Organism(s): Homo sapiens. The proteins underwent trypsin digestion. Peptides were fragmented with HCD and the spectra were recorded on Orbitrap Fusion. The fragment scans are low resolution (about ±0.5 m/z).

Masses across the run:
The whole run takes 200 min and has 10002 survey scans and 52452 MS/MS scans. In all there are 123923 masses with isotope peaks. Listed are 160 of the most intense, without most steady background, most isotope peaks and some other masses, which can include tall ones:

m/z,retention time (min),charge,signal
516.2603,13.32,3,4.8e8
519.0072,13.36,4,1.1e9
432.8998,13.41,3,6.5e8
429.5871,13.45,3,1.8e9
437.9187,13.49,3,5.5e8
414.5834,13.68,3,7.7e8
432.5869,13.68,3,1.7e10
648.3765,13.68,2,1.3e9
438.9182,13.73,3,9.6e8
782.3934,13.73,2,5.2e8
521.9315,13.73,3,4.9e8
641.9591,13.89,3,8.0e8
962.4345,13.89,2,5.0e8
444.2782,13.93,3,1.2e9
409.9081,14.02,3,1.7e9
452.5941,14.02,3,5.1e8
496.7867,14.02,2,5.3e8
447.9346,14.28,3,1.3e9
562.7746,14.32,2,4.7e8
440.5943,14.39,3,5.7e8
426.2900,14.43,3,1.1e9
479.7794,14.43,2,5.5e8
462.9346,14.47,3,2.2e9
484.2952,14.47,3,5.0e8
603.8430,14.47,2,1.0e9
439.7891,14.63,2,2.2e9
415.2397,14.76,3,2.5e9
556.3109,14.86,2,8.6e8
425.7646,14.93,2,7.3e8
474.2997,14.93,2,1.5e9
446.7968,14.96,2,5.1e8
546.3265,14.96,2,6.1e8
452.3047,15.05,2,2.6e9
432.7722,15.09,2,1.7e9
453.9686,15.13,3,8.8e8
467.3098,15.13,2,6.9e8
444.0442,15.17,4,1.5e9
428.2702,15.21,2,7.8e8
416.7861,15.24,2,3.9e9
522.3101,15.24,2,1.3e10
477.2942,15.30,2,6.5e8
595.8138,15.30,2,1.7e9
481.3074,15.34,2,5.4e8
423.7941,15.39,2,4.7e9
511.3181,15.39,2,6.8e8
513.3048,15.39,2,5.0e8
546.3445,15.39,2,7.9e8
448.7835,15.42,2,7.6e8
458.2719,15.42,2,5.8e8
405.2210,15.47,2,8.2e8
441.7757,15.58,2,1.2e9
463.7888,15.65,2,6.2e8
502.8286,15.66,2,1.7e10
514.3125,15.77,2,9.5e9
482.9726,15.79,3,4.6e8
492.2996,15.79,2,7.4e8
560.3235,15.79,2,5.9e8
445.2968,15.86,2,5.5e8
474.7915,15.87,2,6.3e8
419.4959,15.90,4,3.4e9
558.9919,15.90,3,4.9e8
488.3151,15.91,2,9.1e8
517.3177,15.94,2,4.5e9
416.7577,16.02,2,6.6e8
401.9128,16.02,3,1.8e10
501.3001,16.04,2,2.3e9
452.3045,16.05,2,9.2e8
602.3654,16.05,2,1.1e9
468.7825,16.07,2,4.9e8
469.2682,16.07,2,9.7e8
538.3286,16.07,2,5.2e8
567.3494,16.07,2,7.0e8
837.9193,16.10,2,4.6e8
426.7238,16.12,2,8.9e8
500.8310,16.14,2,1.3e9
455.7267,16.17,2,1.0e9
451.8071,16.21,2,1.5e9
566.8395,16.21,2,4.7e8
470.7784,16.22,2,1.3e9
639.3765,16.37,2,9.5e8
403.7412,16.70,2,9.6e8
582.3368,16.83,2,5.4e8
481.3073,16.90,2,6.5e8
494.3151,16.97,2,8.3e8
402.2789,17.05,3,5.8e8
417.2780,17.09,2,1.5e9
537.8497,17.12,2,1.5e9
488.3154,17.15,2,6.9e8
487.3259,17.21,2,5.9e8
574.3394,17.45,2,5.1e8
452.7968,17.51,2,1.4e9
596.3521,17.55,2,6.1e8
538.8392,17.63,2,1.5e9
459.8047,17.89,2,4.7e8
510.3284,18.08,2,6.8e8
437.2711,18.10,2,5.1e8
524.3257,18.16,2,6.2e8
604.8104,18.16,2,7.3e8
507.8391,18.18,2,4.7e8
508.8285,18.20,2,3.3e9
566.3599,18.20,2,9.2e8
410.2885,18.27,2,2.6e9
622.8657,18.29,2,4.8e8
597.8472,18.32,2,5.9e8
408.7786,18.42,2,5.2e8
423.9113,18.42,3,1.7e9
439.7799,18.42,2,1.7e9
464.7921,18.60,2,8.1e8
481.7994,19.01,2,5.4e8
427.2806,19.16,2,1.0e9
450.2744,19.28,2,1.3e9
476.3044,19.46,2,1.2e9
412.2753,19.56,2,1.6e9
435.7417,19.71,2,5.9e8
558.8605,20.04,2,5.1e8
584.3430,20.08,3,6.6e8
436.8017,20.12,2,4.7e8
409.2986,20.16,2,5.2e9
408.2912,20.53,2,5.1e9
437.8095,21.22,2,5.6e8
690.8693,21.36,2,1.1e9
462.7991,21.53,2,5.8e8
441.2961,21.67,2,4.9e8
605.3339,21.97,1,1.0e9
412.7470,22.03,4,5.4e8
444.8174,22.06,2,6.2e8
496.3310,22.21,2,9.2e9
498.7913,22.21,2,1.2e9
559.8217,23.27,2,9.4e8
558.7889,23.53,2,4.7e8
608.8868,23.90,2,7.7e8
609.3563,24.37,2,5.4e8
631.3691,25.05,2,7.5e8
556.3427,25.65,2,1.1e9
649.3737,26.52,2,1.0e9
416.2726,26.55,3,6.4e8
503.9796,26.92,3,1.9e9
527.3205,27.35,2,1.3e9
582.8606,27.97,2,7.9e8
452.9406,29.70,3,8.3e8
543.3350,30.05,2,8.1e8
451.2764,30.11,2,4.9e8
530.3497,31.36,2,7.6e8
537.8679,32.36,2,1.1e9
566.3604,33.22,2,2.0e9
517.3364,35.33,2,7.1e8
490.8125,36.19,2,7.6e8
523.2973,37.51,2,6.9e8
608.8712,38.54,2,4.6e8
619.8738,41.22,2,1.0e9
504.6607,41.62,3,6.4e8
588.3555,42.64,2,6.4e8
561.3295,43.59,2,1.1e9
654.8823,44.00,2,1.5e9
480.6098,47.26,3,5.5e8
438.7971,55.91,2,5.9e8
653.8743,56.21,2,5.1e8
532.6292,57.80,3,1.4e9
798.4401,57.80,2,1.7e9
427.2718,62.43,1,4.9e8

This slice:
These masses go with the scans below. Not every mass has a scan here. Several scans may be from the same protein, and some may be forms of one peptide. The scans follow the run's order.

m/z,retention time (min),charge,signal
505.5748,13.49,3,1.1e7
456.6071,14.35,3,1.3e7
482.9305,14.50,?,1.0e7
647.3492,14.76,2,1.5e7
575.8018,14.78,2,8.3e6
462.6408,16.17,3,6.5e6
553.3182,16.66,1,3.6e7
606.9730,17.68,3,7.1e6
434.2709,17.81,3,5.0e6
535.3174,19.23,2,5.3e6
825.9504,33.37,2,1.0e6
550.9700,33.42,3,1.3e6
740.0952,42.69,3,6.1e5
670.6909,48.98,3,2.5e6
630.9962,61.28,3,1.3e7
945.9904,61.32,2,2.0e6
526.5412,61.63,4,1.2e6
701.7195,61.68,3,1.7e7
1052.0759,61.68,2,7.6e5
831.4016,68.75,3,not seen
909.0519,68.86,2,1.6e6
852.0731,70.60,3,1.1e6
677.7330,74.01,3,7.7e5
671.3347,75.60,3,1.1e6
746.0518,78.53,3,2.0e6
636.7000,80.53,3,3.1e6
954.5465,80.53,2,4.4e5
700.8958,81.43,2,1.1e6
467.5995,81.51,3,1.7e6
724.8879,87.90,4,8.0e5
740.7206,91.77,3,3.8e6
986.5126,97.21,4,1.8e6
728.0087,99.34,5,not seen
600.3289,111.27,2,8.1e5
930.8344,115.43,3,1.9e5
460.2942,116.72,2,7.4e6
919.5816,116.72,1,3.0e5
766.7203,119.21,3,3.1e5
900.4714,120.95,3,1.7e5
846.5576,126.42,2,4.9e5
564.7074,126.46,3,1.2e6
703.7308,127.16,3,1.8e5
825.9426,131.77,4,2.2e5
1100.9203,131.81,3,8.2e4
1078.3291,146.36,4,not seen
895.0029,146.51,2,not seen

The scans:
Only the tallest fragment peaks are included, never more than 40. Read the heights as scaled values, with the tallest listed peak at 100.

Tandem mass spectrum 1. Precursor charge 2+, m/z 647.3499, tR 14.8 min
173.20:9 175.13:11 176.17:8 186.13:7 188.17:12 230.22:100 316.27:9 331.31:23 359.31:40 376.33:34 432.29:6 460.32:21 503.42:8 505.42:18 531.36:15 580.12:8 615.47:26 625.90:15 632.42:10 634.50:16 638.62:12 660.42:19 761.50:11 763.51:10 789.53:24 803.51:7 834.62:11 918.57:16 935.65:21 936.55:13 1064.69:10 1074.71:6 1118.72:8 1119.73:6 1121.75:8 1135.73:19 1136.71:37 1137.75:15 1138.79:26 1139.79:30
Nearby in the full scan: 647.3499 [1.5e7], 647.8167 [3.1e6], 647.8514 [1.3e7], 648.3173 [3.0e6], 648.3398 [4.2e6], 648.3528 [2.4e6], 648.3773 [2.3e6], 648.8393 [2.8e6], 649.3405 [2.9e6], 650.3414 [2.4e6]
Labelled peaks: 376.33: y1, 505.42: y2, 634.50: y3, 763.51: y4, 834.62: y5, 935.65: y6, 359.31: b1, 460.32: b2, 531.36: b3, 660.42: b4, 789.53: b5, 331.31: a1, 432.29: a2, 503.42: a3, 632.42: a4, 761.50: a5, 918.57: b6 or y6-17, 638.62: p-18^2+, 936.55: y6 isotope
Likeliest peptide: (tmt)-ETAEEEK(tmt)
Posterior probability: 99%
Source protein: Golgin subfamily B member 1 (GOLGB1, Q14789)

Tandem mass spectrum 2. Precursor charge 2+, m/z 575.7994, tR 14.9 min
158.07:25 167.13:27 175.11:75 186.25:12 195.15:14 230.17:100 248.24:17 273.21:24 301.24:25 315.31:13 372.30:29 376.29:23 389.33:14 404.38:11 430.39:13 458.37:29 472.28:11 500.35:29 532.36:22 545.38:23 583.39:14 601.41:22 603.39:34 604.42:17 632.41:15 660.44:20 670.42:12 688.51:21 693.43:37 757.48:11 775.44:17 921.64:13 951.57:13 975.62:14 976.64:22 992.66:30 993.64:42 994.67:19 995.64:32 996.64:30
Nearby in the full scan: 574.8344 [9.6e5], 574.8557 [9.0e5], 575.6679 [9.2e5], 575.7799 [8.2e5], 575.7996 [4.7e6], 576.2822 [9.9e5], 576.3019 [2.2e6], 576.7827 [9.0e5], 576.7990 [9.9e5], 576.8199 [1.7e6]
Labelled peaks: 175.11: y1, 693.43: y6, 458.37: b2, 545.38: b3, 632.41: b4, 976.64: b7, 158.07: y1-17, 273.21: y2-17, 315.31: a1, 430.39: a2
Likeliest peptide: (tmt)-LDSSTQDR
Posterior probability: 98%
Source protein: Bromodomain-containing protein 7 (BRD7, Q9NPI1)

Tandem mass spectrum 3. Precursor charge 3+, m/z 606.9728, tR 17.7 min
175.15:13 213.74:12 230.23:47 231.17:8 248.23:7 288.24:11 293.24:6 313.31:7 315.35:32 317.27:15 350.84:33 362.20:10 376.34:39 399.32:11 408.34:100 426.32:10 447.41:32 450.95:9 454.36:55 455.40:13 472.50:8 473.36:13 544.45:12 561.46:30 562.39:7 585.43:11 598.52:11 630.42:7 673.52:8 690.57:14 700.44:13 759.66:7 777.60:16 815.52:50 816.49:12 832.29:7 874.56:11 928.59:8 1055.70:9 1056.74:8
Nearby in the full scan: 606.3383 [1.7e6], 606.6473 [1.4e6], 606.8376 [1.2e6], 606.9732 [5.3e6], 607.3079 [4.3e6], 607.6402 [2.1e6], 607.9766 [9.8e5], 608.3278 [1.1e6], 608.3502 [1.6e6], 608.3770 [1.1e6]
Labelled peaks: 376.34: y1, 447.41: y2, 561.46: y3, 690.57: y4, 777.60: y5, 317.27: b1, 454.36: b2, 585.43: b3, 293.24: b3^2+, 700.44: b4, 350.84: b4^2+, 815.52: b5, 408.34: b5^2+, 928.59: b6, 544.45: y3-17, 673.52: y4-17, 759.66: y5-18, 874.56: y6-17, 426.32: a2, 455.40: b2 isotope, 562.39: y3 isotope, 816.49: b5 isotope
Likeliest peptide: (tmt)-SHMDDLNSENAK(tmt)
Posterior probability: 99%
Source protein: Golgin subfamily B member 1 (GOLGB1, Q14789)

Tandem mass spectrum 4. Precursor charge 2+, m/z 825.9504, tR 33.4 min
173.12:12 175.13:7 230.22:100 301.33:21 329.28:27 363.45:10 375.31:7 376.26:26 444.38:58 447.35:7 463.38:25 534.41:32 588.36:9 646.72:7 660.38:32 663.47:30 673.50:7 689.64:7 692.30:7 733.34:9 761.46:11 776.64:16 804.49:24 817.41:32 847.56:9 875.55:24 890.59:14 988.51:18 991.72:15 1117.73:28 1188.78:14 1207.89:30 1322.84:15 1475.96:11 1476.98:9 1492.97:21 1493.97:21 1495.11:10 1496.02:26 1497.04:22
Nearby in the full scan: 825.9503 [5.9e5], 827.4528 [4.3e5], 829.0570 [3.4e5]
Labelled peaks: 376.26: y1, 463.38: y2, 534.41: y3, 663.47: y4, 776.64: y5, 890.59: y6, 991.72: y7, 1207.89: y9, 1322.84: y10, 329.28: b1, 444.38: b2, 660.38: b4, 761.46: b5, 875.55: b6, 988.51: b7, 1117.73: b8, 1188.78: b9, 301.33: a1, 847.56: a6, 817.41: p-18^2+
Likeliest peptide: (tmt)-VDSETNIEASK(tmt)
Posterior probability: 99%
Source protein: Histone-lysine N-methyltransferase SETD2 (SETD2, Q9BYW2)

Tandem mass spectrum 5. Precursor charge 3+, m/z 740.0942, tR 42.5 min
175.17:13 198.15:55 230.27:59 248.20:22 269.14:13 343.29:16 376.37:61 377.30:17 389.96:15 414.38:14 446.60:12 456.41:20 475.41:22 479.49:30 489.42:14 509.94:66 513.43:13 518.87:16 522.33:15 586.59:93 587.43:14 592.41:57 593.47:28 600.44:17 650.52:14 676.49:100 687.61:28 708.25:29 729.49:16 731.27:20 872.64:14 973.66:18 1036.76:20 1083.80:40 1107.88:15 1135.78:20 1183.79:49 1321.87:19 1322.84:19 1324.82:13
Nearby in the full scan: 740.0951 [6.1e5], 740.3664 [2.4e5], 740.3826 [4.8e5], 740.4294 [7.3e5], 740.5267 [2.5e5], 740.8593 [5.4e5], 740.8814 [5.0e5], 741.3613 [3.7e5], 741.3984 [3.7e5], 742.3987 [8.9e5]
Labelled peaks: 376.37: y1, 489.42: y2, 586.59: y3, 687.61: y4, 872.64: y6, 1083.80: y8, 343.29: b1, 456.41: b2, 650.52: b4, 389.96: b5^2+, 475.41: b7^2+, 1036.76: b8, 518.87: b8^2+, 1135.78: b9, 509.94: b8-18^2+, 377.30: y1 isotope, 587.43: y3 isotope
Likeliest peptide: (tmt)-LLHGQNGSVPNGQTPLK(tmt)
Posterior probability: 99%
Source protein: Dyslexia-associated protein KIAA0319-like protein (KIAA0319L, Q8IZA0)

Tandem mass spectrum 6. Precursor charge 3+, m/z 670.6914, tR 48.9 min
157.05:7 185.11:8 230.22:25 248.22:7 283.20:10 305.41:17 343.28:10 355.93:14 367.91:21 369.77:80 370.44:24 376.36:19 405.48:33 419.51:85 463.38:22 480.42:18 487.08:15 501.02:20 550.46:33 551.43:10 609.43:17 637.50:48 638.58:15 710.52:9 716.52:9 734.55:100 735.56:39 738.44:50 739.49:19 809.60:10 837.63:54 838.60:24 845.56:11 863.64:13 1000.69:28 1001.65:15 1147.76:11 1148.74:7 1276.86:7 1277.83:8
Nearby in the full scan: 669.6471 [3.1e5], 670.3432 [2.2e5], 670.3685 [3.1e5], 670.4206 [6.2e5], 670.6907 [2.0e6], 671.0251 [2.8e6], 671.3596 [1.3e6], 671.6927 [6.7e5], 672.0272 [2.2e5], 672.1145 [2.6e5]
Labelled peaks: 376.36: y1, 463.38: y2, 550.46: y3, 637.50: y4, 734.55: y5, 367.91: y5^2+, 863.64: y6, 343.28: b1, 480.42: b2, 609.43: b3, 305.41: b3^2+, 738.44: b4, 369.77: b4^2+, 837.63: b5, 419.51: b5^2+, 1000.69: b6, 501.02: b6^2+, 1147.76: b7, 1276.86: b8, 716.52: y5-18, 845.56: y6-18, 710.52: a4, 551.43: y3 isotope, 638.58: y4 isotope, 735.56: y5 isotope, 739.49: b4 isotope, 838.60: b5 isotope, 1001.65: b6 isotope, 1148.74: b7 isotope
Likeliest peptide: (tmt)-IHEEVYFEPSSSK(tmt)
Posterior probability: 99%
Source protein: Melanoma inhibitory activity protein 2 (MIA2, Q96PC5)

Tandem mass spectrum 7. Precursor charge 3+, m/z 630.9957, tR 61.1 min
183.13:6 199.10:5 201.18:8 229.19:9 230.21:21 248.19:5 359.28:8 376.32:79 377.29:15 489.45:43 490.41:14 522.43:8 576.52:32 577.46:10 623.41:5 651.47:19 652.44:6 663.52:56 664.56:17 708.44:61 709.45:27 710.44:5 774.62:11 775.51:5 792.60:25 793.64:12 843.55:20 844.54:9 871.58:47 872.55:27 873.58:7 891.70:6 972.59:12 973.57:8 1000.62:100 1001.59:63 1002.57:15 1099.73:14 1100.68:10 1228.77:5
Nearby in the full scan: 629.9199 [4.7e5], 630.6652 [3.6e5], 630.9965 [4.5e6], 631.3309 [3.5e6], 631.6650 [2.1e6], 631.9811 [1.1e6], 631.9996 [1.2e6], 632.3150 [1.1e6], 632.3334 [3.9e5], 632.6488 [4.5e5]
Labelled peaks: 376.32: y1, 489.45: y2, 576.52: y3, 663.52: y4, 792.60: y5, 891.70: y6, 359.28: b1, 522.43: b2, 651.47: b3, 708.44: b4, 871.58: b5, 1000.62: b6, 1099.73: b7, 1228.77: b8, 774.62: y5-18, 623.41: a3, 843.55: a5, 972.59: a6, 377.29: y1 isotope, 490.41: y2 isotope, 577.46: y3 isotope, 652.44: b3 isotope, 664.56: y4 isotope, 709.45: b4 isotope, 793.64: y5 isotope, 872.55: b5 isotope, 1001.59: b6 isotope, 1100.68: b7 isotope
Likeliest peptide: (tmt)-EYEGYEVESSLK(tmt)
Posterior probability: 99%
Source protein: Melanoma inhibitory activity protein 2 (MIA2, Q96PC5) (or a close relative)

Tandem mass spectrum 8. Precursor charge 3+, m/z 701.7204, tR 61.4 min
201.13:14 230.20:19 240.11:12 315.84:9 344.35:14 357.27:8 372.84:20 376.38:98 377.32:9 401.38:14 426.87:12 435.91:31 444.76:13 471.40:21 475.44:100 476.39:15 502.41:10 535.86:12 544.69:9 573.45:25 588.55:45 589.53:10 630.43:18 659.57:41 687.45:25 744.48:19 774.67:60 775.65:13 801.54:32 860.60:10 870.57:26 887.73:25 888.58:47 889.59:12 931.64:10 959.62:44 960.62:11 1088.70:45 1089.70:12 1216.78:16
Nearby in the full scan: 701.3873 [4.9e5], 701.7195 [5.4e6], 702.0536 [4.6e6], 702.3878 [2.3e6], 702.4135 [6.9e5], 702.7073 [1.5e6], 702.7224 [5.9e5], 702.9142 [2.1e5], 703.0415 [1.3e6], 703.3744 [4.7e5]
Labelled peaks: 376.38: y1, 475.44: y2, 588.55: y3, 659.57: y4, 774.67: y5, 887.73: y6, 502.41: b4, 573.45: b5, 630.43: b6, 315.84: b6^2+, 687.45: b7, 344.35: b7^2+, 744.48: b8, 372.84: b8^2+, 401.38: b9^2+, 888.58: b10, 959.62: b11, 1088.70: b12, 544.69: b12^2+, 1216.78: b13, 870.57: b10-18, 435.91: b10-18^2+, 471.40: b11-18^2+, 535.86: b12-18^2+, 444.76: b10^2+ or y6^2+, 801.54: b9 or y15^2+, 377.32: y1 isotope, 476.39: y2 isotope, 589.53: y3 isotope, 775.65: y5 isotope, 889.59: b10 isotope, 960.62: b11 isotope, 1089.70: b12 isotope
Likeliest peptide: (tmt)-AGSGAGGGGSAEQLDALVK(tmt)
Posterior probability: 99%
Source protein: Glutaredoxin-related protein 5, mitochondrial (GLRX5, Q86SX6)

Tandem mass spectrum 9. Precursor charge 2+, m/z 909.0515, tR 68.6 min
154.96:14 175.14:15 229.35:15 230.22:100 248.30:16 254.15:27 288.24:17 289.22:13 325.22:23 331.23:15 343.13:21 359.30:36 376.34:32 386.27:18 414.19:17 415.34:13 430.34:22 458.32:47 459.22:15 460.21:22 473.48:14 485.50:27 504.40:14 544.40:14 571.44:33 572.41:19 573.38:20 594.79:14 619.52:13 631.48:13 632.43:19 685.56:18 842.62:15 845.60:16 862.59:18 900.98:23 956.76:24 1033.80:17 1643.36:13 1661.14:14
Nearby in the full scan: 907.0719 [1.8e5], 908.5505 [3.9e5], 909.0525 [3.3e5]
Labelled peaks: -
Likeliest peptide: unassigned

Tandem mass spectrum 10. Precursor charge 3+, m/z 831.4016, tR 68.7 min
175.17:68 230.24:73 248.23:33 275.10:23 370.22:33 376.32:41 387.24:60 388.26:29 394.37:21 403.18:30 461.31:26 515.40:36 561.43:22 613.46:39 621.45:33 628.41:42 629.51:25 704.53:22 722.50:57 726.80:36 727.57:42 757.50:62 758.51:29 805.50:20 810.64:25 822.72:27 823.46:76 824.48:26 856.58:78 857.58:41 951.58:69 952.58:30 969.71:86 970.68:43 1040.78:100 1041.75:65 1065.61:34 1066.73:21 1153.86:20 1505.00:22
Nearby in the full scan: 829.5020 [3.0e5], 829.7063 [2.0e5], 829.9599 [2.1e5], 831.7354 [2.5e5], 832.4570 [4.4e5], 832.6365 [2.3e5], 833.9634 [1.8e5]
Labelled peaks: 175.17: y1, 387.24: y3, 515.40: y4, 628.41: y5, 757.50: y6, 856.58: y7, 969.71: y8, 1040.78: y9, 1153.86: y10, 461.31: b2, 621.45: b3, 722.50: b4, 823.46: b5, 951.58: b6, 1065.61: b7, 726.80: b10^2+, 704.53: b4-18, 805.50: b5-18, 758.51: y6 isotope, 824.48: b5 isotope, 857.58: y7 isotope, 952.58: b6 isotope, 970.68: y8 isotope, 1041.75: y9 isotope, 1066.73: b7 isotope
Likeliest peptide: (tmt)-AC(cam)C(cam)TTQNC(cam)NLALVELQPDR
Posterior probability: 99%
Source protein: Kunitz-type protease inhibitor 1 (SPINT1, O43278)

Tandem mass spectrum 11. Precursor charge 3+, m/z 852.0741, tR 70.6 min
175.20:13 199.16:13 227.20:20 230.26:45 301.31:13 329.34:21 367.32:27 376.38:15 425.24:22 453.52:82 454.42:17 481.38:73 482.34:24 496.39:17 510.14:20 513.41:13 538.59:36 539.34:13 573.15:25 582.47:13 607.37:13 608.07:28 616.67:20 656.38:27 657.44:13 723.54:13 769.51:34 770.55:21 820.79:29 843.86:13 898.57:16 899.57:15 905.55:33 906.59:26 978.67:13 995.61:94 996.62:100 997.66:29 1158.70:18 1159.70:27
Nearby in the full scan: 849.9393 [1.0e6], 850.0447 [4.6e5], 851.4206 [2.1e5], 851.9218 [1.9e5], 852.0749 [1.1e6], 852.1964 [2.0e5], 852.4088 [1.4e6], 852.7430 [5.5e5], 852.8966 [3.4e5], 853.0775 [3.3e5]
Labelled peaks: 175.20: y1, 656.38: y6, 769.51: y7, 898.57: y8, 995.61: y9, 1158.70: y10, 367.32: b1, 481.38: b2, 905.55: b6, 510.14: b7^2+, 538.59: b8^2+, 978.67: b16^2+, 453.52: b6^2+ or a2, 482.34: b2 isotope, 770.55: y7 isotope
Likeliest peptide: (tmt)-HNPPDDIGSSFYPELGSYSSR
Posterior probability: 99%
Source protein: Glycoprotein endo-alpha-1,2-mannosidase (MANEA, Q5SRI9)

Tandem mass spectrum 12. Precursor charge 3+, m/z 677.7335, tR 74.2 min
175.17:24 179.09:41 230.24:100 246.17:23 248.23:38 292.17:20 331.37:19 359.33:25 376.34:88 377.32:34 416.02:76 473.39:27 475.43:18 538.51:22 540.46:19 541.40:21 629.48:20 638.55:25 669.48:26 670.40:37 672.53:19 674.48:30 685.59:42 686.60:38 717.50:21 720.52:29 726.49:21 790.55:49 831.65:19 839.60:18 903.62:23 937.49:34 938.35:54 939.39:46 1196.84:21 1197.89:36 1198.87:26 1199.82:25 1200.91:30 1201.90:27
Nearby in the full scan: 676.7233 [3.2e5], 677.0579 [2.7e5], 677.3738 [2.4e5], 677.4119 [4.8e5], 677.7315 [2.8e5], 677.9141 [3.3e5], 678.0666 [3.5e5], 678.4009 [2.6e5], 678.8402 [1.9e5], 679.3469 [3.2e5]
Labelled peaks: 175.17: y1, 717.50: y4, 473.39: y6^2+, 359.33: b1, 674.48: b4, 629.48: y3-17, 331.37: a1, 416.02: y9^3+ or y5^2+
Likeliest peptide: (tmt)-EVSEISIVDIANK(tmt)R
Posterior probability: 90%
Source protein: Golgin subfamily B member 1 (GOLGB1, Q14789)

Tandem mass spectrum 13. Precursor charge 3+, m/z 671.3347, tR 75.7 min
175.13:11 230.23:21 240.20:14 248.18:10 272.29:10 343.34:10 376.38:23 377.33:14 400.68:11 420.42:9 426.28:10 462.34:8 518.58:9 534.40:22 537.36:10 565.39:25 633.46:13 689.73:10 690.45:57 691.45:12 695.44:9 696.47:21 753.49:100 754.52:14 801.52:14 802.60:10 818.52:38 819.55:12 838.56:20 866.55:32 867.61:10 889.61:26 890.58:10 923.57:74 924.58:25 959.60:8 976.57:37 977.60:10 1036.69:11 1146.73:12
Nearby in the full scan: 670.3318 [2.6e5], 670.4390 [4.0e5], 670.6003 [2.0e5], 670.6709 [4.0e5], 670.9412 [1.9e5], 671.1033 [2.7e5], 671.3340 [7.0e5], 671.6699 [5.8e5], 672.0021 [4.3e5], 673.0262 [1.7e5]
Labelled peaks: 175.13: y1, 420.42: y3, 534.40: y4, 633.46: y5, 690.45: y6, 818.52: y7, 889.61: y8, 976.57: y9, 1146.73: y11, 565.39: b3, 696.47: b4, 753.49: b5, 866.55: b6, 923.57: b7, 462.34: b7^2+, 1036.69: b8, 272.29: y2-17, 801.52: y7-17, 959.60: y9-17, 838.56: a6, 691.45: y6 isotope, 754.52: b5 isotope, 819.55: y7 isotope, 867.61: b6 isotope, 890.58: y8 isotope, 924.58: b7 isotope, 977.60: y9 isotope
Likeliest peptide: (tmt)-DGYMGIGLSAQGVNMNR
Posterior probability: 99%
Source protein: Ran-binding protein 9 (RANBP9, Q96S59) (or a close relative)

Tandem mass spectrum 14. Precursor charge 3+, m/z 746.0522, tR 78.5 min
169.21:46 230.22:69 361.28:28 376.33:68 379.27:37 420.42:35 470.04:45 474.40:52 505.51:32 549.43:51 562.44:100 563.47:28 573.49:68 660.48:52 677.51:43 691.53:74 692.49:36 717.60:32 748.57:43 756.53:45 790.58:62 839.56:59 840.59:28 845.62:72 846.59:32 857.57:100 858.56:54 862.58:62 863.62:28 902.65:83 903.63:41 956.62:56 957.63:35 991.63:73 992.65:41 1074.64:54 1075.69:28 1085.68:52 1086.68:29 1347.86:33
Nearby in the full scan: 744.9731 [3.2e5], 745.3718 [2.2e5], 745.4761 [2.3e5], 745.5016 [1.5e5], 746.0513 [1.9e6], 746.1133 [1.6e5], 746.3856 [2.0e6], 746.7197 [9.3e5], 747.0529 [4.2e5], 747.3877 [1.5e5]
Labelled peaks: 379.27: y3, 549.43: y5, 677.51: y6, 748.57: y7, 862.58: y8, 991.63: y9, 474.40: b2, 573.49: b3, 660.48: b4, 717.60: b5, 845.62: b6, 902.65: b7, 361.28: b1 or y3-18, 846.59: b6 isotope, 863.62: y8 isotope, 903.63: b7 isotope, 992.65: y9 isotope
Likeliest peptide: (tmt)-MLVSGQGPVM(ox)ENAQGLGFR
Posterior probability: 99%
Source protein: Haloacid dehalogenase-like hydrolase domain-containing 5 (HDHD5, Q9BXW7)

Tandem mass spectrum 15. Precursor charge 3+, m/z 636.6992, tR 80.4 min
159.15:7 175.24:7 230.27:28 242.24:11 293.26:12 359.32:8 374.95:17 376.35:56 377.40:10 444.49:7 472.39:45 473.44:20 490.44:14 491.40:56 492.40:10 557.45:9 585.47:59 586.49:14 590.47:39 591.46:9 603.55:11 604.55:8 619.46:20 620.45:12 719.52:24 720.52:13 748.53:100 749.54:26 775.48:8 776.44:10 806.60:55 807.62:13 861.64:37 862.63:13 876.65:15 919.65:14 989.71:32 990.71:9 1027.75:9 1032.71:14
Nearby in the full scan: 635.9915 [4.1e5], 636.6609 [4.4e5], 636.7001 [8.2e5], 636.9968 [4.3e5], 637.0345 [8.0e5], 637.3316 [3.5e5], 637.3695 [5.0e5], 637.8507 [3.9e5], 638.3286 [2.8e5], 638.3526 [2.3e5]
Labelled peaks: 376.35: y1, 491.40: y2, 590.47: y3, 719.52: y4, 806.60: y5, 919.65: y6, 472.39: b2, 585.47: b3, 293.26: b3^2+, 748.53: b4, 374.95: b4^2+, 861.64: b5, 989.71: b6, 359.32: y1-17, 444.49: a2, 557.45: a3, 377.40: y1 isotope, 492.40: y2 isotope, 586.49: b3 isotope, 591.46: y3 isotope, 720.52: y4 isotope, 749.54: b4 isotope, 807.62: y5 isotope, 862.63: b5 isotope, 990.71: b6 isotope
Likeliest peptide: (tmt)-NQIYIQLSEVDK(tmt)
Posterior probability: 99%
Source protein: Melanoma inhibitory activity protein 2 (MIA2, Q96PC5) (or a close relative)

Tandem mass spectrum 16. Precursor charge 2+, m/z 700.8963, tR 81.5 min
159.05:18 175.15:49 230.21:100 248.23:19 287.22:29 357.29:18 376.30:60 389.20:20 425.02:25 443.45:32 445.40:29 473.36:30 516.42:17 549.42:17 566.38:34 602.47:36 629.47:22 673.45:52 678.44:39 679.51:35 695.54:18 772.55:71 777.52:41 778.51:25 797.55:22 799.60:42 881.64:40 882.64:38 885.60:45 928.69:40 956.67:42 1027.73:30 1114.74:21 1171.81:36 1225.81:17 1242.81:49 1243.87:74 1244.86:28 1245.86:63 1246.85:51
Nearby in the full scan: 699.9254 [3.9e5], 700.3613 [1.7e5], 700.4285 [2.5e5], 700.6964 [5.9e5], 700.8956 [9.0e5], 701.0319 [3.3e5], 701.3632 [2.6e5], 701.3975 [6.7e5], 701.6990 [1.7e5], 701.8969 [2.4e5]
Labelled peaks: 175.15: y1, 516.42: y5, 629.47: y6, 799.60: y8, 928.69: y9, 1114.74: y10, 287.22: b1, 473.36: b2, 602.47: b3, 673.45: b4, 772.55: b5, 885.60: b6, 956.67: b7, 1027.73: b8, 357.29: y3-17, 445.40: y4 or a2, 159.05: immonium W
Likeliest peptide: (tmt)-GWEAVLAAAQR
Posterior probability: 99%
Source protein: Reticulophagy regulator 2 (RETREG2, Q8NC44)

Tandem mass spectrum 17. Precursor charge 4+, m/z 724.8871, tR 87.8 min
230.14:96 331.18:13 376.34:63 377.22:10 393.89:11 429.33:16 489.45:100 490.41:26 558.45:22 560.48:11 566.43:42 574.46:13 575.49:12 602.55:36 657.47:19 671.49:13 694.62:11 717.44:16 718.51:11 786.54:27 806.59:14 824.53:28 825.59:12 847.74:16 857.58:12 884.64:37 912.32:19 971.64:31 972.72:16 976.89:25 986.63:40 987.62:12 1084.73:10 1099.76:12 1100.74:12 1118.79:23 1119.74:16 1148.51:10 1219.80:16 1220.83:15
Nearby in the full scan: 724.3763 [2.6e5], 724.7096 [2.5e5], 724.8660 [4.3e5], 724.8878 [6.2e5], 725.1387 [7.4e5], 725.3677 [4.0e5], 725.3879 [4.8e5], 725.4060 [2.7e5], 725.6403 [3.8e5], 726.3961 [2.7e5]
Labelled peaks: 376.34: y1, 489.45: y2, 602.55: y3, 429.33: b2, 558.45: b3, 657.47: b4, 786.54: b5, 393.89: b5^2+, 857.58: b6, 986.63: b7, 1099.76: b8, 671.49: b10^2+, 847.74: b13^2+, 912.32: b14^2+, 976.89: b15^2+, 1148.51: b18^2+, 377.22: y1 isotope, 490.41: y2 isotope, 987.62: b7 isotope
Likeliest peptide: (tmt)-AQEVEAELLESHQEETNQLLK(tmt)
Posterior probability: 99%
Source protein: Golgin subfamily A member 4 (GOLGA4, Q13439)

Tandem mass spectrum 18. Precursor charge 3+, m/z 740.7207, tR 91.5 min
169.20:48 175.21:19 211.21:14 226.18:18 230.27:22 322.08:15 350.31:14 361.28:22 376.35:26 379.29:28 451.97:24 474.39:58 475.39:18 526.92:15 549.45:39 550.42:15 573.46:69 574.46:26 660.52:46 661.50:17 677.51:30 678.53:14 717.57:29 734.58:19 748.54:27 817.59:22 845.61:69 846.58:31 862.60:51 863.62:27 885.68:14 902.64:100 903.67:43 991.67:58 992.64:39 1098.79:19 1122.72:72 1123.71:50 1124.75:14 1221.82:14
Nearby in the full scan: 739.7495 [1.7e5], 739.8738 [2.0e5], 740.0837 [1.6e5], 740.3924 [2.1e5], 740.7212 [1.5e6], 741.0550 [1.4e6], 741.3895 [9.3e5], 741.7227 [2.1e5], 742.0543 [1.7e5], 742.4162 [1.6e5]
Relative to scan 14, this peptide measures about 15.99 Da lighter. Recurring here: that scan's b6, b7, y3, y5, y6, y7, y8 and y9.
Labelled peaks: 175.21: y1, 379.29: y3, 549.45: y5, 677.51: y6, 748.54: y7, 862.60: y8, 991.67: y9, 1122.72: y10, 1221.82: y11, 474.39: b2, 573.46: b3, 660.52: b4, 717.57: b5, 845.61: b6, 902.64: b7, 451.97: b7^2+, 1098.79: b9, 885.68: b7-17, 817.59: a6, 361.28: b1 or y3-18, 550.42: y5 isotope, 574.46: b3 isotope, 661.50: b4 isotope, 678.53: y6 isotope, 846.58: b6 isotope, 863.62: y8 isotope, 903.67: b7 isotope, 992.64: y9 isotope, 1123.71: y10 isotope
Likeliest peptide: (tmt)-MLVSGQGPVMENAQGLGFR
Posterior probability: 99%
Source protein: Haloacid dehalogenase-like hydrolase domain-containing 5 (HDHD5, Q9BXW7)

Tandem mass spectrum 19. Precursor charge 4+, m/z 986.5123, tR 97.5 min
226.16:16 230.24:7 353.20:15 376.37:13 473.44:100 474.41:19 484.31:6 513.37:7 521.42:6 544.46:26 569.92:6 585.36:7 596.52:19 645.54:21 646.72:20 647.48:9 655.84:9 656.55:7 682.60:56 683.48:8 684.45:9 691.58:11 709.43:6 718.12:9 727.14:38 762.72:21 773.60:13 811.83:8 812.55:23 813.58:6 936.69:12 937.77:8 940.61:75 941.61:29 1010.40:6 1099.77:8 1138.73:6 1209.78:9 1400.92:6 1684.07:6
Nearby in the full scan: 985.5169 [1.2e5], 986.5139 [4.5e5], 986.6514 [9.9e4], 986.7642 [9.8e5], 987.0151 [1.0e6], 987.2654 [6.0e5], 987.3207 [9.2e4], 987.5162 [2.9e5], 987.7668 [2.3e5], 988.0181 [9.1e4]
Labelled peaks: 376.37: y1, 473.44: y2, 544.46: y3, 645.54: y4, 773.60: y5, 936.69: y6, 1099.77: y7, 1400.92: y10, 1684.07: y13, 521.42: b2, 684.45: b3, 812.55: b4, 940.61: b5, 1138.73: b7, 569.92: b7^2+, 1209.78: b8, 691.58: b10^2+, 727.14: b11^2+, 762.72: b12^2+, 682.60: b10-18^2+, 474.41: y2 isotope, 813.58: b4 isotope, 937.77: y6 isotope, 941.61: b5 isotope
Likeliest peptide: (tmt)-QYYQQPTATAAAVAAAAQPQPSVAETYYQTAPK(tmt)
Posterior probability: 90%
Source protein: Zinc finger RNA-binding protein (ZFR, Q96KR1)

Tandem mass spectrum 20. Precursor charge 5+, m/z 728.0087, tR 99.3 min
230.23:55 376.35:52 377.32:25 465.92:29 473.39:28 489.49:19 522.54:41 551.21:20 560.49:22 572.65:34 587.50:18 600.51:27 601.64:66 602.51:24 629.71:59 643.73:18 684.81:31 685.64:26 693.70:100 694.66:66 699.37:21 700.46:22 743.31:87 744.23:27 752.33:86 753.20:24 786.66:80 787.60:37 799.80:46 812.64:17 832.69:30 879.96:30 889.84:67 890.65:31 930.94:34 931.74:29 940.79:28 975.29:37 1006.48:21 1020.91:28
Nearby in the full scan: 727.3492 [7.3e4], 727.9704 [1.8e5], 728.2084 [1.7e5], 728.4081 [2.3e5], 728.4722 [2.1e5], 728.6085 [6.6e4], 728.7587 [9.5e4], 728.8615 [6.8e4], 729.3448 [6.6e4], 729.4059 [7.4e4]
Labelled peaks: 376.35: y1, 489.49: y2, 560.49: y3, 786.66: y5, 572.65: y6^2+, 629.71: y7^2+, 693.70: y8^2+, 799.80: y10^2+, 879.96: y11^2+, 812.64: y16^3+, 465.92: b4^2+, 522.54: b5^2+, 551.21: b6^2+, 601.64: b7^2+, 752.33: b9^2+, 889.84: b11^2+, 787.60: y5 isotope
Likeliest peptide: (tmt)-FK(tmt)PVIGTWDC(cam)DTC(cam)LVQNK(tmt)PEAIK(tmt)
Posterior probability: 99%
Source protein: Nuclear pore complex protein Nup153 (NUP153, P49790)

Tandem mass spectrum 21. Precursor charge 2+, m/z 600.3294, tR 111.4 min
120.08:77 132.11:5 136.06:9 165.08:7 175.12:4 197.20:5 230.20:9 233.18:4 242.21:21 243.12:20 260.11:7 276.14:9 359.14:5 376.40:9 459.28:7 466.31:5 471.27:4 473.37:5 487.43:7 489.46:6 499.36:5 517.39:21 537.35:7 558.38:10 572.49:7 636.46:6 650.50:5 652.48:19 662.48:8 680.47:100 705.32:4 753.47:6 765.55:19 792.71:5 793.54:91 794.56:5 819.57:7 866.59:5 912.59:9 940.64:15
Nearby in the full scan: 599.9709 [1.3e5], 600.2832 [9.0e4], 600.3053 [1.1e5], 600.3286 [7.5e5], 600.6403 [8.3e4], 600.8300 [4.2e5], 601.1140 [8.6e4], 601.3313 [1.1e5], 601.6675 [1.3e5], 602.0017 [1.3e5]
Labelled peaks: 132.11: y1, 260.11: y2, 517.39: b3, 680.47: b4, 793.54: b5, 940.64: b6, 242.21: y2-18, 499.36: b3-18, 662.48: b4-18, 489.46: a3, 652.48: a4, 765.55: a5, 912.59: a6, 120.08: immonium F, 136.06: immonium Y, 794.56: b5 isotope
Likeliest peptide: (tmt)-EGTYLFQL
Posterior probability: 99%
Source protein: Kunitz-type protease inhibitor 1 (SPINT1, O43278)

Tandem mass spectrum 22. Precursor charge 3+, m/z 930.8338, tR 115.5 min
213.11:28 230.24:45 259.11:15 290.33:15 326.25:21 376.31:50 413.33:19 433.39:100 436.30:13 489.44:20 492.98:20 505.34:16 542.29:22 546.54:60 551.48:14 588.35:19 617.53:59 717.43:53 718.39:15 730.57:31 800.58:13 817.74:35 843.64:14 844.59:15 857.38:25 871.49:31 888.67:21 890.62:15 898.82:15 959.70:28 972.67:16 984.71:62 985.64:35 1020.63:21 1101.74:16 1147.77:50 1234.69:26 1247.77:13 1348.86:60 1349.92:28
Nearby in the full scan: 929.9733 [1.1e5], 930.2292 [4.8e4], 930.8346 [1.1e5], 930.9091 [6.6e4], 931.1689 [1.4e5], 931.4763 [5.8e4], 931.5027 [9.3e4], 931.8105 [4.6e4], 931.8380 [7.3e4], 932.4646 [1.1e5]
Labelled peaks: 376.31: y1, 433.39: y2, 546.54: y3, 617.53: y4, 730.57: y5, 817.74: y6, 888.67: y7, 959.70: y8, 489.44: b2, 717.43: b4, 871.49: b6, 984.71: b7, 492.98: b7^2+, 1147.77: b8, 1234.69: b9, 1348.86: b10, 800.58: y6-17, 718.39: b4 isotope, 985.64: b7 isotope, 1349.92: b10 isotope
Likeliest peptide: (tmt)-VC(cam)NNPGLYSNPDLSAAASLALGK(tmt)
Posterior probability: 99%
Source protein: Condensin complex subunit 1 (NCAPD2, Q15021)

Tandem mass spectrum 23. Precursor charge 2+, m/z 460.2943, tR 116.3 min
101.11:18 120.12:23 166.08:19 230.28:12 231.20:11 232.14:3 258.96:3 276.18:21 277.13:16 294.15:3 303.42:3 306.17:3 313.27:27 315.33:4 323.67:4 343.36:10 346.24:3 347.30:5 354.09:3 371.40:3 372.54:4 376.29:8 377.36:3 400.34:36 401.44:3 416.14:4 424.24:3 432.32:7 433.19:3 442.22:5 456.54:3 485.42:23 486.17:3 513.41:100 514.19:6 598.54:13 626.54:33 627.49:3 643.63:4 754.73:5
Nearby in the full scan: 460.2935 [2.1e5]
Labelled peaks: 166.08: y1, 294.15: y3, 343.36: b1, 456.54: b2, 513.41: b3, 626.54: b4, 754.73: b6, 276.18: y3-18, 315.33: a1, 485.42: a3, 598.54: a4, 120.12: immonium F, 627.49: b4 isotope
Likeliest peptide: (tmt)-LLGLAGF
Posterior probability: 90%
Source protein: Small ribosomal subunit protein bS16m (MRPS16, Q9Y3D3)

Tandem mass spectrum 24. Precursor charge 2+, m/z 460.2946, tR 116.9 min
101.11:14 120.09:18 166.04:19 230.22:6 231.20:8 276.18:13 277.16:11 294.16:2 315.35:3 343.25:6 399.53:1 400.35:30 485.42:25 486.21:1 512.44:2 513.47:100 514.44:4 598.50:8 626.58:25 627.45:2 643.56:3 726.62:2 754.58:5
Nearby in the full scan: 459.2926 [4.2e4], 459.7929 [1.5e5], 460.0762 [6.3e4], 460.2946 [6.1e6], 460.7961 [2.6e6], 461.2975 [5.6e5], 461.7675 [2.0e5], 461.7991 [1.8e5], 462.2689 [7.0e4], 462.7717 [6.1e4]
Same precursor as scan 23. Shared peaks include that scan's b1, b3, b4, b6, y1 and y3.
Labelled peaks: 166.04: y1, 294.16: y3, 343.25: b1, 513.47: b3, 626.58: b4, 754.58: b6, 276.18: y3-18, 315.35: a1, 485.42: a3, 598.50: a4, 120.09: immonium F, 514.44: b3 isotope, 627.45: b4 isotope
Likeliest peptide: (tmt)-LLGLAGF
Posterior probability: 95%
Source protein: Small ribosomal subunit protein bS16m (MRPS16, Q9Y3D3)

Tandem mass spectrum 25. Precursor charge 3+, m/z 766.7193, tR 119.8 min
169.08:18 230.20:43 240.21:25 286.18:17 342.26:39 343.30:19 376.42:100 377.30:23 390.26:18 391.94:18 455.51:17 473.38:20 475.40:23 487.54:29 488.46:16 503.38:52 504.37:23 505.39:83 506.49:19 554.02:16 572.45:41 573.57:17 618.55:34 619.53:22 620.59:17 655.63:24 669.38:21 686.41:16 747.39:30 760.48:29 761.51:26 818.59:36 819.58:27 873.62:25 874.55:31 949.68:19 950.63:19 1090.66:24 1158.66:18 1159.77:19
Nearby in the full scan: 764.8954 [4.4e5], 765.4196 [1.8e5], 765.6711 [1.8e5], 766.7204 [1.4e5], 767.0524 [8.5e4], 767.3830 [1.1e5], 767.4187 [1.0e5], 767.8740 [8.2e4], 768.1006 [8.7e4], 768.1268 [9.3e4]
Labelled peaks: 376.42: y1, 505.39: y2, 618.55: y3, 747.39: y4, 818.59: y5, 949.68: y6, 390.26: b1, 503.38: b2, 760.48: b4, 873.62: b5, 572.45: a3, 475.40: a2 or y6^2+, 377.30: y1 isotope, 504.37: b2 isotope, 506.49: y2 isotope
Likeliest peptide: (tmt)-C(cam)IPC(cam)ITDC(cam)VMAEIEK(tmt) with an M+1 precursor
Posterior probability: 99%
Source protein: rRNA-processing protein FCF1 homolog (FCF1, Q9Y324)

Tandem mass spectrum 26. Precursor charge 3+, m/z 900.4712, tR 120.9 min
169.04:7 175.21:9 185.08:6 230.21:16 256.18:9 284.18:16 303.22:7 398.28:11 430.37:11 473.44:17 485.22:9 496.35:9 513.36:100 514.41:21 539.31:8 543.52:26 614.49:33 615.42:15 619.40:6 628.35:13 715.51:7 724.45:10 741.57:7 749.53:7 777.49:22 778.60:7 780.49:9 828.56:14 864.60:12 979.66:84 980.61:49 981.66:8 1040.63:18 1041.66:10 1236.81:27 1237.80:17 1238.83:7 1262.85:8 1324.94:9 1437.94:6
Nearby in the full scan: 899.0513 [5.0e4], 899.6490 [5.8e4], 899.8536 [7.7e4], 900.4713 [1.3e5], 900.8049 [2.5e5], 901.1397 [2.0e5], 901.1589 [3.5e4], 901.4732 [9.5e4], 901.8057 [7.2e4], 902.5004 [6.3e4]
Labelled peaks: 175.21: y1, 303.22: y2, 513.36: y4, 628.35: y5, 741.57: y6, 1040.63: y9, 1236.81: y11, 1437.94: y13, 430.37: b2, 543.52: b3, 614.49: b4, 777.49: b5, 864.60: b6, 979.66: b7, 1262.85: b9, 398.28: y3-18, 496.35: y4-17, 724.45: y6-17, 749.53: a5, 514.41: y4 isotope, 615.42: b4 isotope, 778.60: b5 isotope, 980.61: b7 isotope, 1041.66: y9 isotope, 1237.80: y11 isotope
Likeliest peptide: (tmt)-SLLAYSDPWNSPVGNQLDPIQR
Posterior probability: 99%
Source protein: Ran-binding protein 9 (RANBP9, Q96S59)

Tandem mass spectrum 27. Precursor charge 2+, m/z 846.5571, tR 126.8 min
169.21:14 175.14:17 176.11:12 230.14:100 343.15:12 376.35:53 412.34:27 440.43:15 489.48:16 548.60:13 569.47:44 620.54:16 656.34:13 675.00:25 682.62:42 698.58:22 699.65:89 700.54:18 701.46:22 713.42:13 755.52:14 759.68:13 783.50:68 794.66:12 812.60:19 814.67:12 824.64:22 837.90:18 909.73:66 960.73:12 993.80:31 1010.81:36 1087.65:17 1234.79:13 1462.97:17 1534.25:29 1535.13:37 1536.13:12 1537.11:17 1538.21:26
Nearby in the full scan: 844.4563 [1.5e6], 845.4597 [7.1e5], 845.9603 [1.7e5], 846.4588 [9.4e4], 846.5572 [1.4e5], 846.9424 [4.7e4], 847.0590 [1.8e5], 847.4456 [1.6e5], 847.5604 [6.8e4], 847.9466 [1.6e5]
Labelled peaks: 376.35: y1, 489.48: y2, 699.65: y4, 812.60: y5, 909.73: y6, 1010.81: y7, 440.43: b2, 569.47: b3, 682.62: b4, 783.50: b5, 993.80: b7, 794.66: y5-18, 412.34: a2, 837.90: p-18^2+, 700.54: y4 isotope
Likeliest peptide: (tmt)-PIELTPLPLLK(tmt)
Posterior probability: 99%
Source protein: Serine/threonine-protein phosphatase 2A 56 kDa regulatory subunit epsilon isoform (PPP2R5E, Q16537)

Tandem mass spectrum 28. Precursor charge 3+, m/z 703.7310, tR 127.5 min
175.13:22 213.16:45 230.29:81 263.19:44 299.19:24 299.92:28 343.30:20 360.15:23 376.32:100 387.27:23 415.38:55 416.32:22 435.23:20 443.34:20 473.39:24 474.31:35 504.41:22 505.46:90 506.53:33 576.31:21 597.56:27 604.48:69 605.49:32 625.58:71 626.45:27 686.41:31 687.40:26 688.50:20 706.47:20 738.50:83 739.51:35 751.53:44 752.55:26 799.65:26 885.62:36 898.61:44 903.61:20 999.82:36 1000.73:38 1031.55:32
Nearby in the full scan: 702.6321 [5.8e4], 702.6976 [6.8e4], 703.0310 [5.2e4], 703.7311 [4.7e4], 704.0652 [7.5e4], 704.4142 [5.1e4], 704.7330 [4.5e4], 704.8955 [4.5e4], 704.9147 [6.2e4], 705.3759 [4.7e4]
Labelled peaks: 376.32: y1, 505.46: y2, 604.48: y3, 751.53: y4, 898.61: y5, 686.41: y9^2+, 799.65: y11^2+, 415.38: b2, 625.58: b4, 738.50: b5, 885.62: b6, 443.34: b6^2+, 387.27: a2, 597.56: b9-18^2+ or a4, 416.32: b2 isotope, 506.53: y2 isotope, 605.49: y3 isotope, 626.45: b4 isotope, 739.51: b5 isotope, 752.55: y4 isotope
Likeliest peptide: (tmt)-GQPIIFNPDFFVEK(tmt)
Posterior probability: 99%
Source protein: Rho GTPase-activating protein 19 (ARHGAP19, Q14CB8)

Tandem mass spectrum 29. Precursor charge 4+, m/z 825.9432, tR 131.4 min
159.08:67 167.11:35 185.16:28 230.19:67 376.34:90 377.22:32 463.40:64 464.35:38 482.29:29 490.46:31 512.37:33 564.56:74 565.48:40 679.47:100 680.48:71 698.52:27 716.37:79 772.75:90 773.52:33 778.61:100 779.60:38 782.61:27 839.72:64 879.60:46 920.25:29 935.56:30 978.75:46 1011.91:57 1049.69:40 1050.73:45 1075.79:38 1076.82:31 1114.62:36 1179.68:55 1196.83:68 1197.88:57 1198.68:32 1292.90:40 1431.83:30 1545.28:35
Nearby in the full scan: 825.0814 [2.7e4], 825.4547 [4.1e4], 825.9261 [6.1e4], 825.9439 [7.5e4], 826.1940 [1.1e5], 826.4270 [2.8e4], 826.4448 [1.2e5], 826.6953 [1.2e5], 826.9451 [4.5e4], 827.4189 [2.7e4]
Labelled peaks: 376.34: y1, 463.40: y2, 564.56: y3, 679.47: y4, 778.61: y5, 978.75: y7, 1075.79: y8, 1049.69: b8, 1196.83: b9, 716.37: b11^2+, 772.75: b12^2+, 1011.91: b18-18^2+, 879.60: b6 or y15^2+, 159.08: immonium W, 377.22: y1 isotope, 779.60: y5 isotope, 1076.82: y8 isotope, 1197.88: b9 isotope
Likeliest peptide: (tmt)-AFPYGNVAFPHLPGSAPSWPSLVDTSK(tmt)
Posterior probability: 90%
Source protein: Pre-mRNA 3'-end-processing factor FIP1 (FIP1L1, Q6UN15)

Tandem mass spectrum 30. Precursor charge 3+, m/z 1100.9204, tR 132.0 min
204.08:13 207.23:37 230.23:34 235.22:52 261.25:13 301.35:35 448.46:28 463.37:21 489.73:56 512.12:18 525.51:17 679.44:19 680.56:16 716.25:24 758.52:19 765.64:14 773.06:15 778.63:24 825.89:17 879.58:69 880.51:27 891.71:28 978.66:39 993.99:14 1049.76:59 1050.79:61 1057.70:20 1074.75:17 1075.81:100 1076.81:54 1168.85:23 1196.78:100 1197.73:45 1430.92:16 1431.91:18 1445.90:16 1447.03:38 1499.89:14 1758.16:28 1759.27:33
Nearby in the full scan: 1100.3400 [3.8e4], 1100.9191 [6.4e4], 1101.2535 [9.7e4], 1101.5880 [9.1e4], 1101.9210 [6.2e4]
The same neutral mass as scan 29, at another charge. Recurring here: scan 29's b8, b9, b11^2+, y2, y4, y5 and y8.
Labelled peaks: 463.37: y2, 679.44: y4, 778.63: y5, 891.71: y6, 1075.81: y8, 1445.90: y11, 1758.16: y15, 301.35: b1, 448.46: b2, 765.64: b5, 1049.76: b8, 525.51: b8^2+, 1196.78: b9, 1430.92: b11, 716.25: b11^2+, 1057.70: y8-18, 1499.89: y12-17, 1168.85: a9, 879.58: b6 or y15^2+, 978.66: b7 or y7, 1076.81: y8 isotope, 1197.73: b9 isotope, 1759.27: y15 isotope
Likeliest peptide: (tmt)-AFPYGNVAFPHLPGSAPSWPSLVDTSK(tmt)
Posterior probability: 99%
Source protein: Pre-mRNA 3'-end-processing factor FIP1 (FIP1L1, Q6UN15)

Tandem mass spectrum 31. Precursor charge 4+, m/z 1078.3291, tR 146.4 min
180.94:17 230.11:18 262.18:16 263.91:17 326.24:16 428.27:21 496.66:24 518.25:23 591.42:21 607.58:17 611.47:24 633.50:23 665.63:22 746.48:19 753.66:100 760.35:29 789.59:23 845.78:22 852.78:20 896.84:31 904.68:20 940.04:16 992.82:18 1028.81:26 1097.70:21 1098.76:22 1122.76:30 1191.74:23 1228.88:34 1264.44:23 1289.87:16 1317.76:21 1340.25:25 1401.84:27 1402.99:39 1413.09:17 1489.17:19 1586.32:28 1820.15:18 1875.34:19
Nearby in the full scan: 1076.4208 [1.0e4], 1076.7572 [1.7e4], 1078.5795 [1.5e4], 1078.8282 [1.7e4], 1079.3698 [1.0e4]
Labelled peaks: 591.42: y3, 1191.74: y9, 1401.84: y11, 1489.17: y12, 753.66: b5, 1028.81: b8, 1228.88: b10, 1875.34: y34-18^2+, 1097.70: b9-18
Likeliest peptide: (tmt)-ISLPITSSSLPTFNFSSPEITTSSPSPINSSQALTNK(tmt) with an M+1 precursor
Posterior probability: 60%
Other possibilities: other (40%)
Source protein: Nuclear pore complex protein Nup153 (NUP153, P49790), if the peptide is right

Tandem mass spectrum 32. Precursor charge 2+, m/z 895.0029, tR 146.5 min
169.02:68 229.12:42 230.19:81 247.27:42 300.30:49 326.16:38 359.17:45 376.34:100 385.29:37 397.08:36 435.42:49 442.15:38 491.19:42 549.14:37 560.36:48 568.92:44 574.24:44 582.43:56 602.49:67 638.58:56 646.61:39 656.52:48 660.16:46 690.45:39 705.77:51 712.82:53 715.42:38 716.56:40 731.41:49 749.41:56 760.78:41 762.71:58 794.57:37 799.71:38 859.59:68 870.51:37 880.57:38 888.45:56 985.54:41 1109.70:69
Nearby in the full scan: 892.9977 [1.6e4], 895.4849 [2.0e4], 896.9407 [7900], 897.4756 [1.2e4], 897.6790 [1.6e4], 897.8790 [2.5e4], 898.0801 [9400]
Labelled peaks: -
Likeliest peptide: not identified

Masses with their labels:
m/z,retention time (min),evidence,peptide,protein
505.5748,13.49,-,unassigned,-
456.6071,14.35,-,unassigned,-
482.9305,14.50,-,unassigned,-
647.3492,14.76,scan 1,(tmt)-ETAEEEK(tmt),GOLGB1
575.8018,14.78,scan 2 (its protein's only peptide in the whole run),(tmt)-LDSSTQDR,BRD7 (rests on one peptide)
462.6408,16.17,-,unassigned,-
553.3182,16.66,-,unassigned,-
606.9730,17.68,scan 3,(tmt)-SHMDDLNSENAK(tmt),GOLGB1
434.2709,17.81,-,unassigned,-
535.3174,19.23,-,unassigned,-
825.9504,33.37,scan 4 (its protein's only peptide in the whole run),(tmt)-VDSETNIEASK(tmt),SETD2 (rests on one peptide)
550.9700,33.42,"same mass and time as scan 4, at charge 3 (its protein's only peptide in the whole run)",(tmt)-VDSETNIEASK(tmt),SETD2 (rests on one peptide)
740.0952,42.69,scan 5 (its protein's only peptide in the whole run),(tmt)-LLHGQNGSVPNGQTPLK(tmt),KIAA0319L (rests on one peptide)
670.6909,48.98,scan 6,(tmt)-IHEEVYFEPSSSK(tmt),MIA2
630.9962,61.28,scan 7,(tmt)-EYEGYEVESSLK(tmt),MIA2 (or a close relative)
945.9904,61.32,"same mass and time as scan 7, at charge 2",(tmt)-EYEGYEVESSLK(tmt),MIA2 (or a close relative)
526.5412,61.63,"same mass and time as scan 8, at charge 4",(tmt)-AGSGAGGGGSAEQLDALVK(tmt),GLRX5
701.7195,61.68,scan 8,(tmt)-AGSGAGGGGSAEQLDALVK(tmt),GLRX5
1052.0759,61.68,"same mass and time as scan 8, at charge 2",(tmt)-AGSGAGGGGSAEQLDALVK(tmt),GLRX5
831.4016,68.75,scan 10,(tmt)-AC(cam)C(cam)TTQNC(cam)NLALVELQPDR,SPINT1
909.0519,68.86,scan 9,unassigned,-
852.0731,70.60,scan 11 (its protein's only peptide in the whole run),(tmt)-HNPPDDIGSSFYPELGSYSSR,MANEA (rests on one peptide)
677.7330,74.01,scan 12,(tmt)-EVSEISIVDIANK(tmt)R,GOLGB1
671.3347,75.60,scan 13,(tmt)-DGYMGIGLSAQGVNMNR,RANBP9 (or a close relative)
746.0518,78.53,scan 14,(tmt)-MLVSGQGPVM(ox)ENAQGLGFR,HDHD5
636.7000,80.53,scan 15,(tmt)-NQIYIQLSEVDK(tmt),MIA2 (or a close relative)
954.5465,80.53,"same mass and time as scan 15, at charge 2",(tmt)-NQIYIQLSEVDK(tmt),MIA2 (or a close relative)
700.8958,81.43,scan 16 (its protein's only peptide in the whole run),(tmt)-GWEAVLAAAQR,RETREG2 (rests on one peptide)
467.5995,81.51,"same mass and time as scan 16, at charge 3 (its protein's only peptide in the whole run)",(tmt)-GWEAVLAAAQR,RETREG2 (rests on one peptide)
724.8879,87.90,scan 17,(tmt)-AQEVEAELLESHQEETNQLLK(tmt),GOLGA4
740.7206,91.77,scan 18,(tmt)-MLVSGQGPVMENAQGLGFR,HDHD5
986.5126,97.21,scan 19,(tmt)-QYYQQPTATAAAVAAAAQPQPSVAETYYQTAPK(tmt),ZFR
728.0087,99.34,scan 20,(tmt)-FK(tmt)PVIGTWDC(cam)DTC(cam)LVQNK(tmt)PEAIK(tmt),NUP153
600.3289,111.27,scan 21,(tmt)-EGTYLFQL,SPINT1
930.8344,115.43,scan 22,(tmt)-VC(cam)NNPGLYSNPDLSAAASLALGK(tmt),NCAPD2
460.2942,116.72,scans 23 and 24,(tmt)-LLGLAGF,MRPS16
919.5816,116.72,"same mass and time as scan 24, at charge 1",(tmt)-LLGLAGF,MRPS16
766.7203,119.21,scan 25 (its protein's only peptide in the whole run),(tmt)-C(cam)IPC(cam)ITDC(cam)VMAEIEK(tmt) with an M+1 precursor,FCF1 (rests on one peptide)
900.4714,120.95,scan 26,(tmt)-SLLAYSDPWNSPVGNQLDPIQR,RANBP9
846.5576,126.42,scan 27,(tmt)-PIELTPLPLLK(tmt),PPP2R5E
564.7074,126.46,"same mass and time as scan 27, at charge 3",(tmt)-PIELTPLPLLK(tmt),PPP2R5E
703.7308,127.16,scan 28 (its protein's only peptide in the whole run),(tmt)-GQPIIFNPDFFVEK(tmt),ARHGAP19 (rests on one peptide)
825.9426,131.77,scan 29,(tmt)-AFPYGNVAFPHLPGSAPSWPSLVDTSK(tmt),FIP1L1
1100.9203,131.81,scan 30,(tmt)-AFPYGNVAFPHLPGSAPSWPSLVDTSK(tmt),FIP1L1
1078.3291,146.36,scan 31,(tmt)-ISLPITSSSLPTFNFSSPEITTSSPSPINSSQALTNK(tmt) with an M+1 precursor (uncertain),"NUP153, if the peptide is right"
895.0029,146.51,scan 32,unassigned,-

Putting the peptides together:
- Scans 1, 3 and 12: 3 peptides of Golgin subfamily B member 1 (GOLGB1, Q14789). These scans cover residues 523-536, 1913-1919 and 2517-2528 of its 3259 residues.
- Scans 6, 7 and 15: 3 peptides of Melanoma inhibitory activity protein 2 (MIA2, Q96PC5). These scans cover residues 534-546, 710-721 and 942-953 of its 1412 residues. 2 of the peptides could also come from a close relative.
- Scans 10 and 21: 2 peptides of Kunitz-type protease inhibitor 1 (SPINT1, O43278). These scans cover residues 90-108 and 215-222 of its 529 residues.
- Scans 13 and 26: 2 peptides of Ran-binding protein 9 (RANBP9, Q96S59). These scans cover residues 227-243 and 653-674 of its 729 residues. 1 of the peptides could also come from a close relative.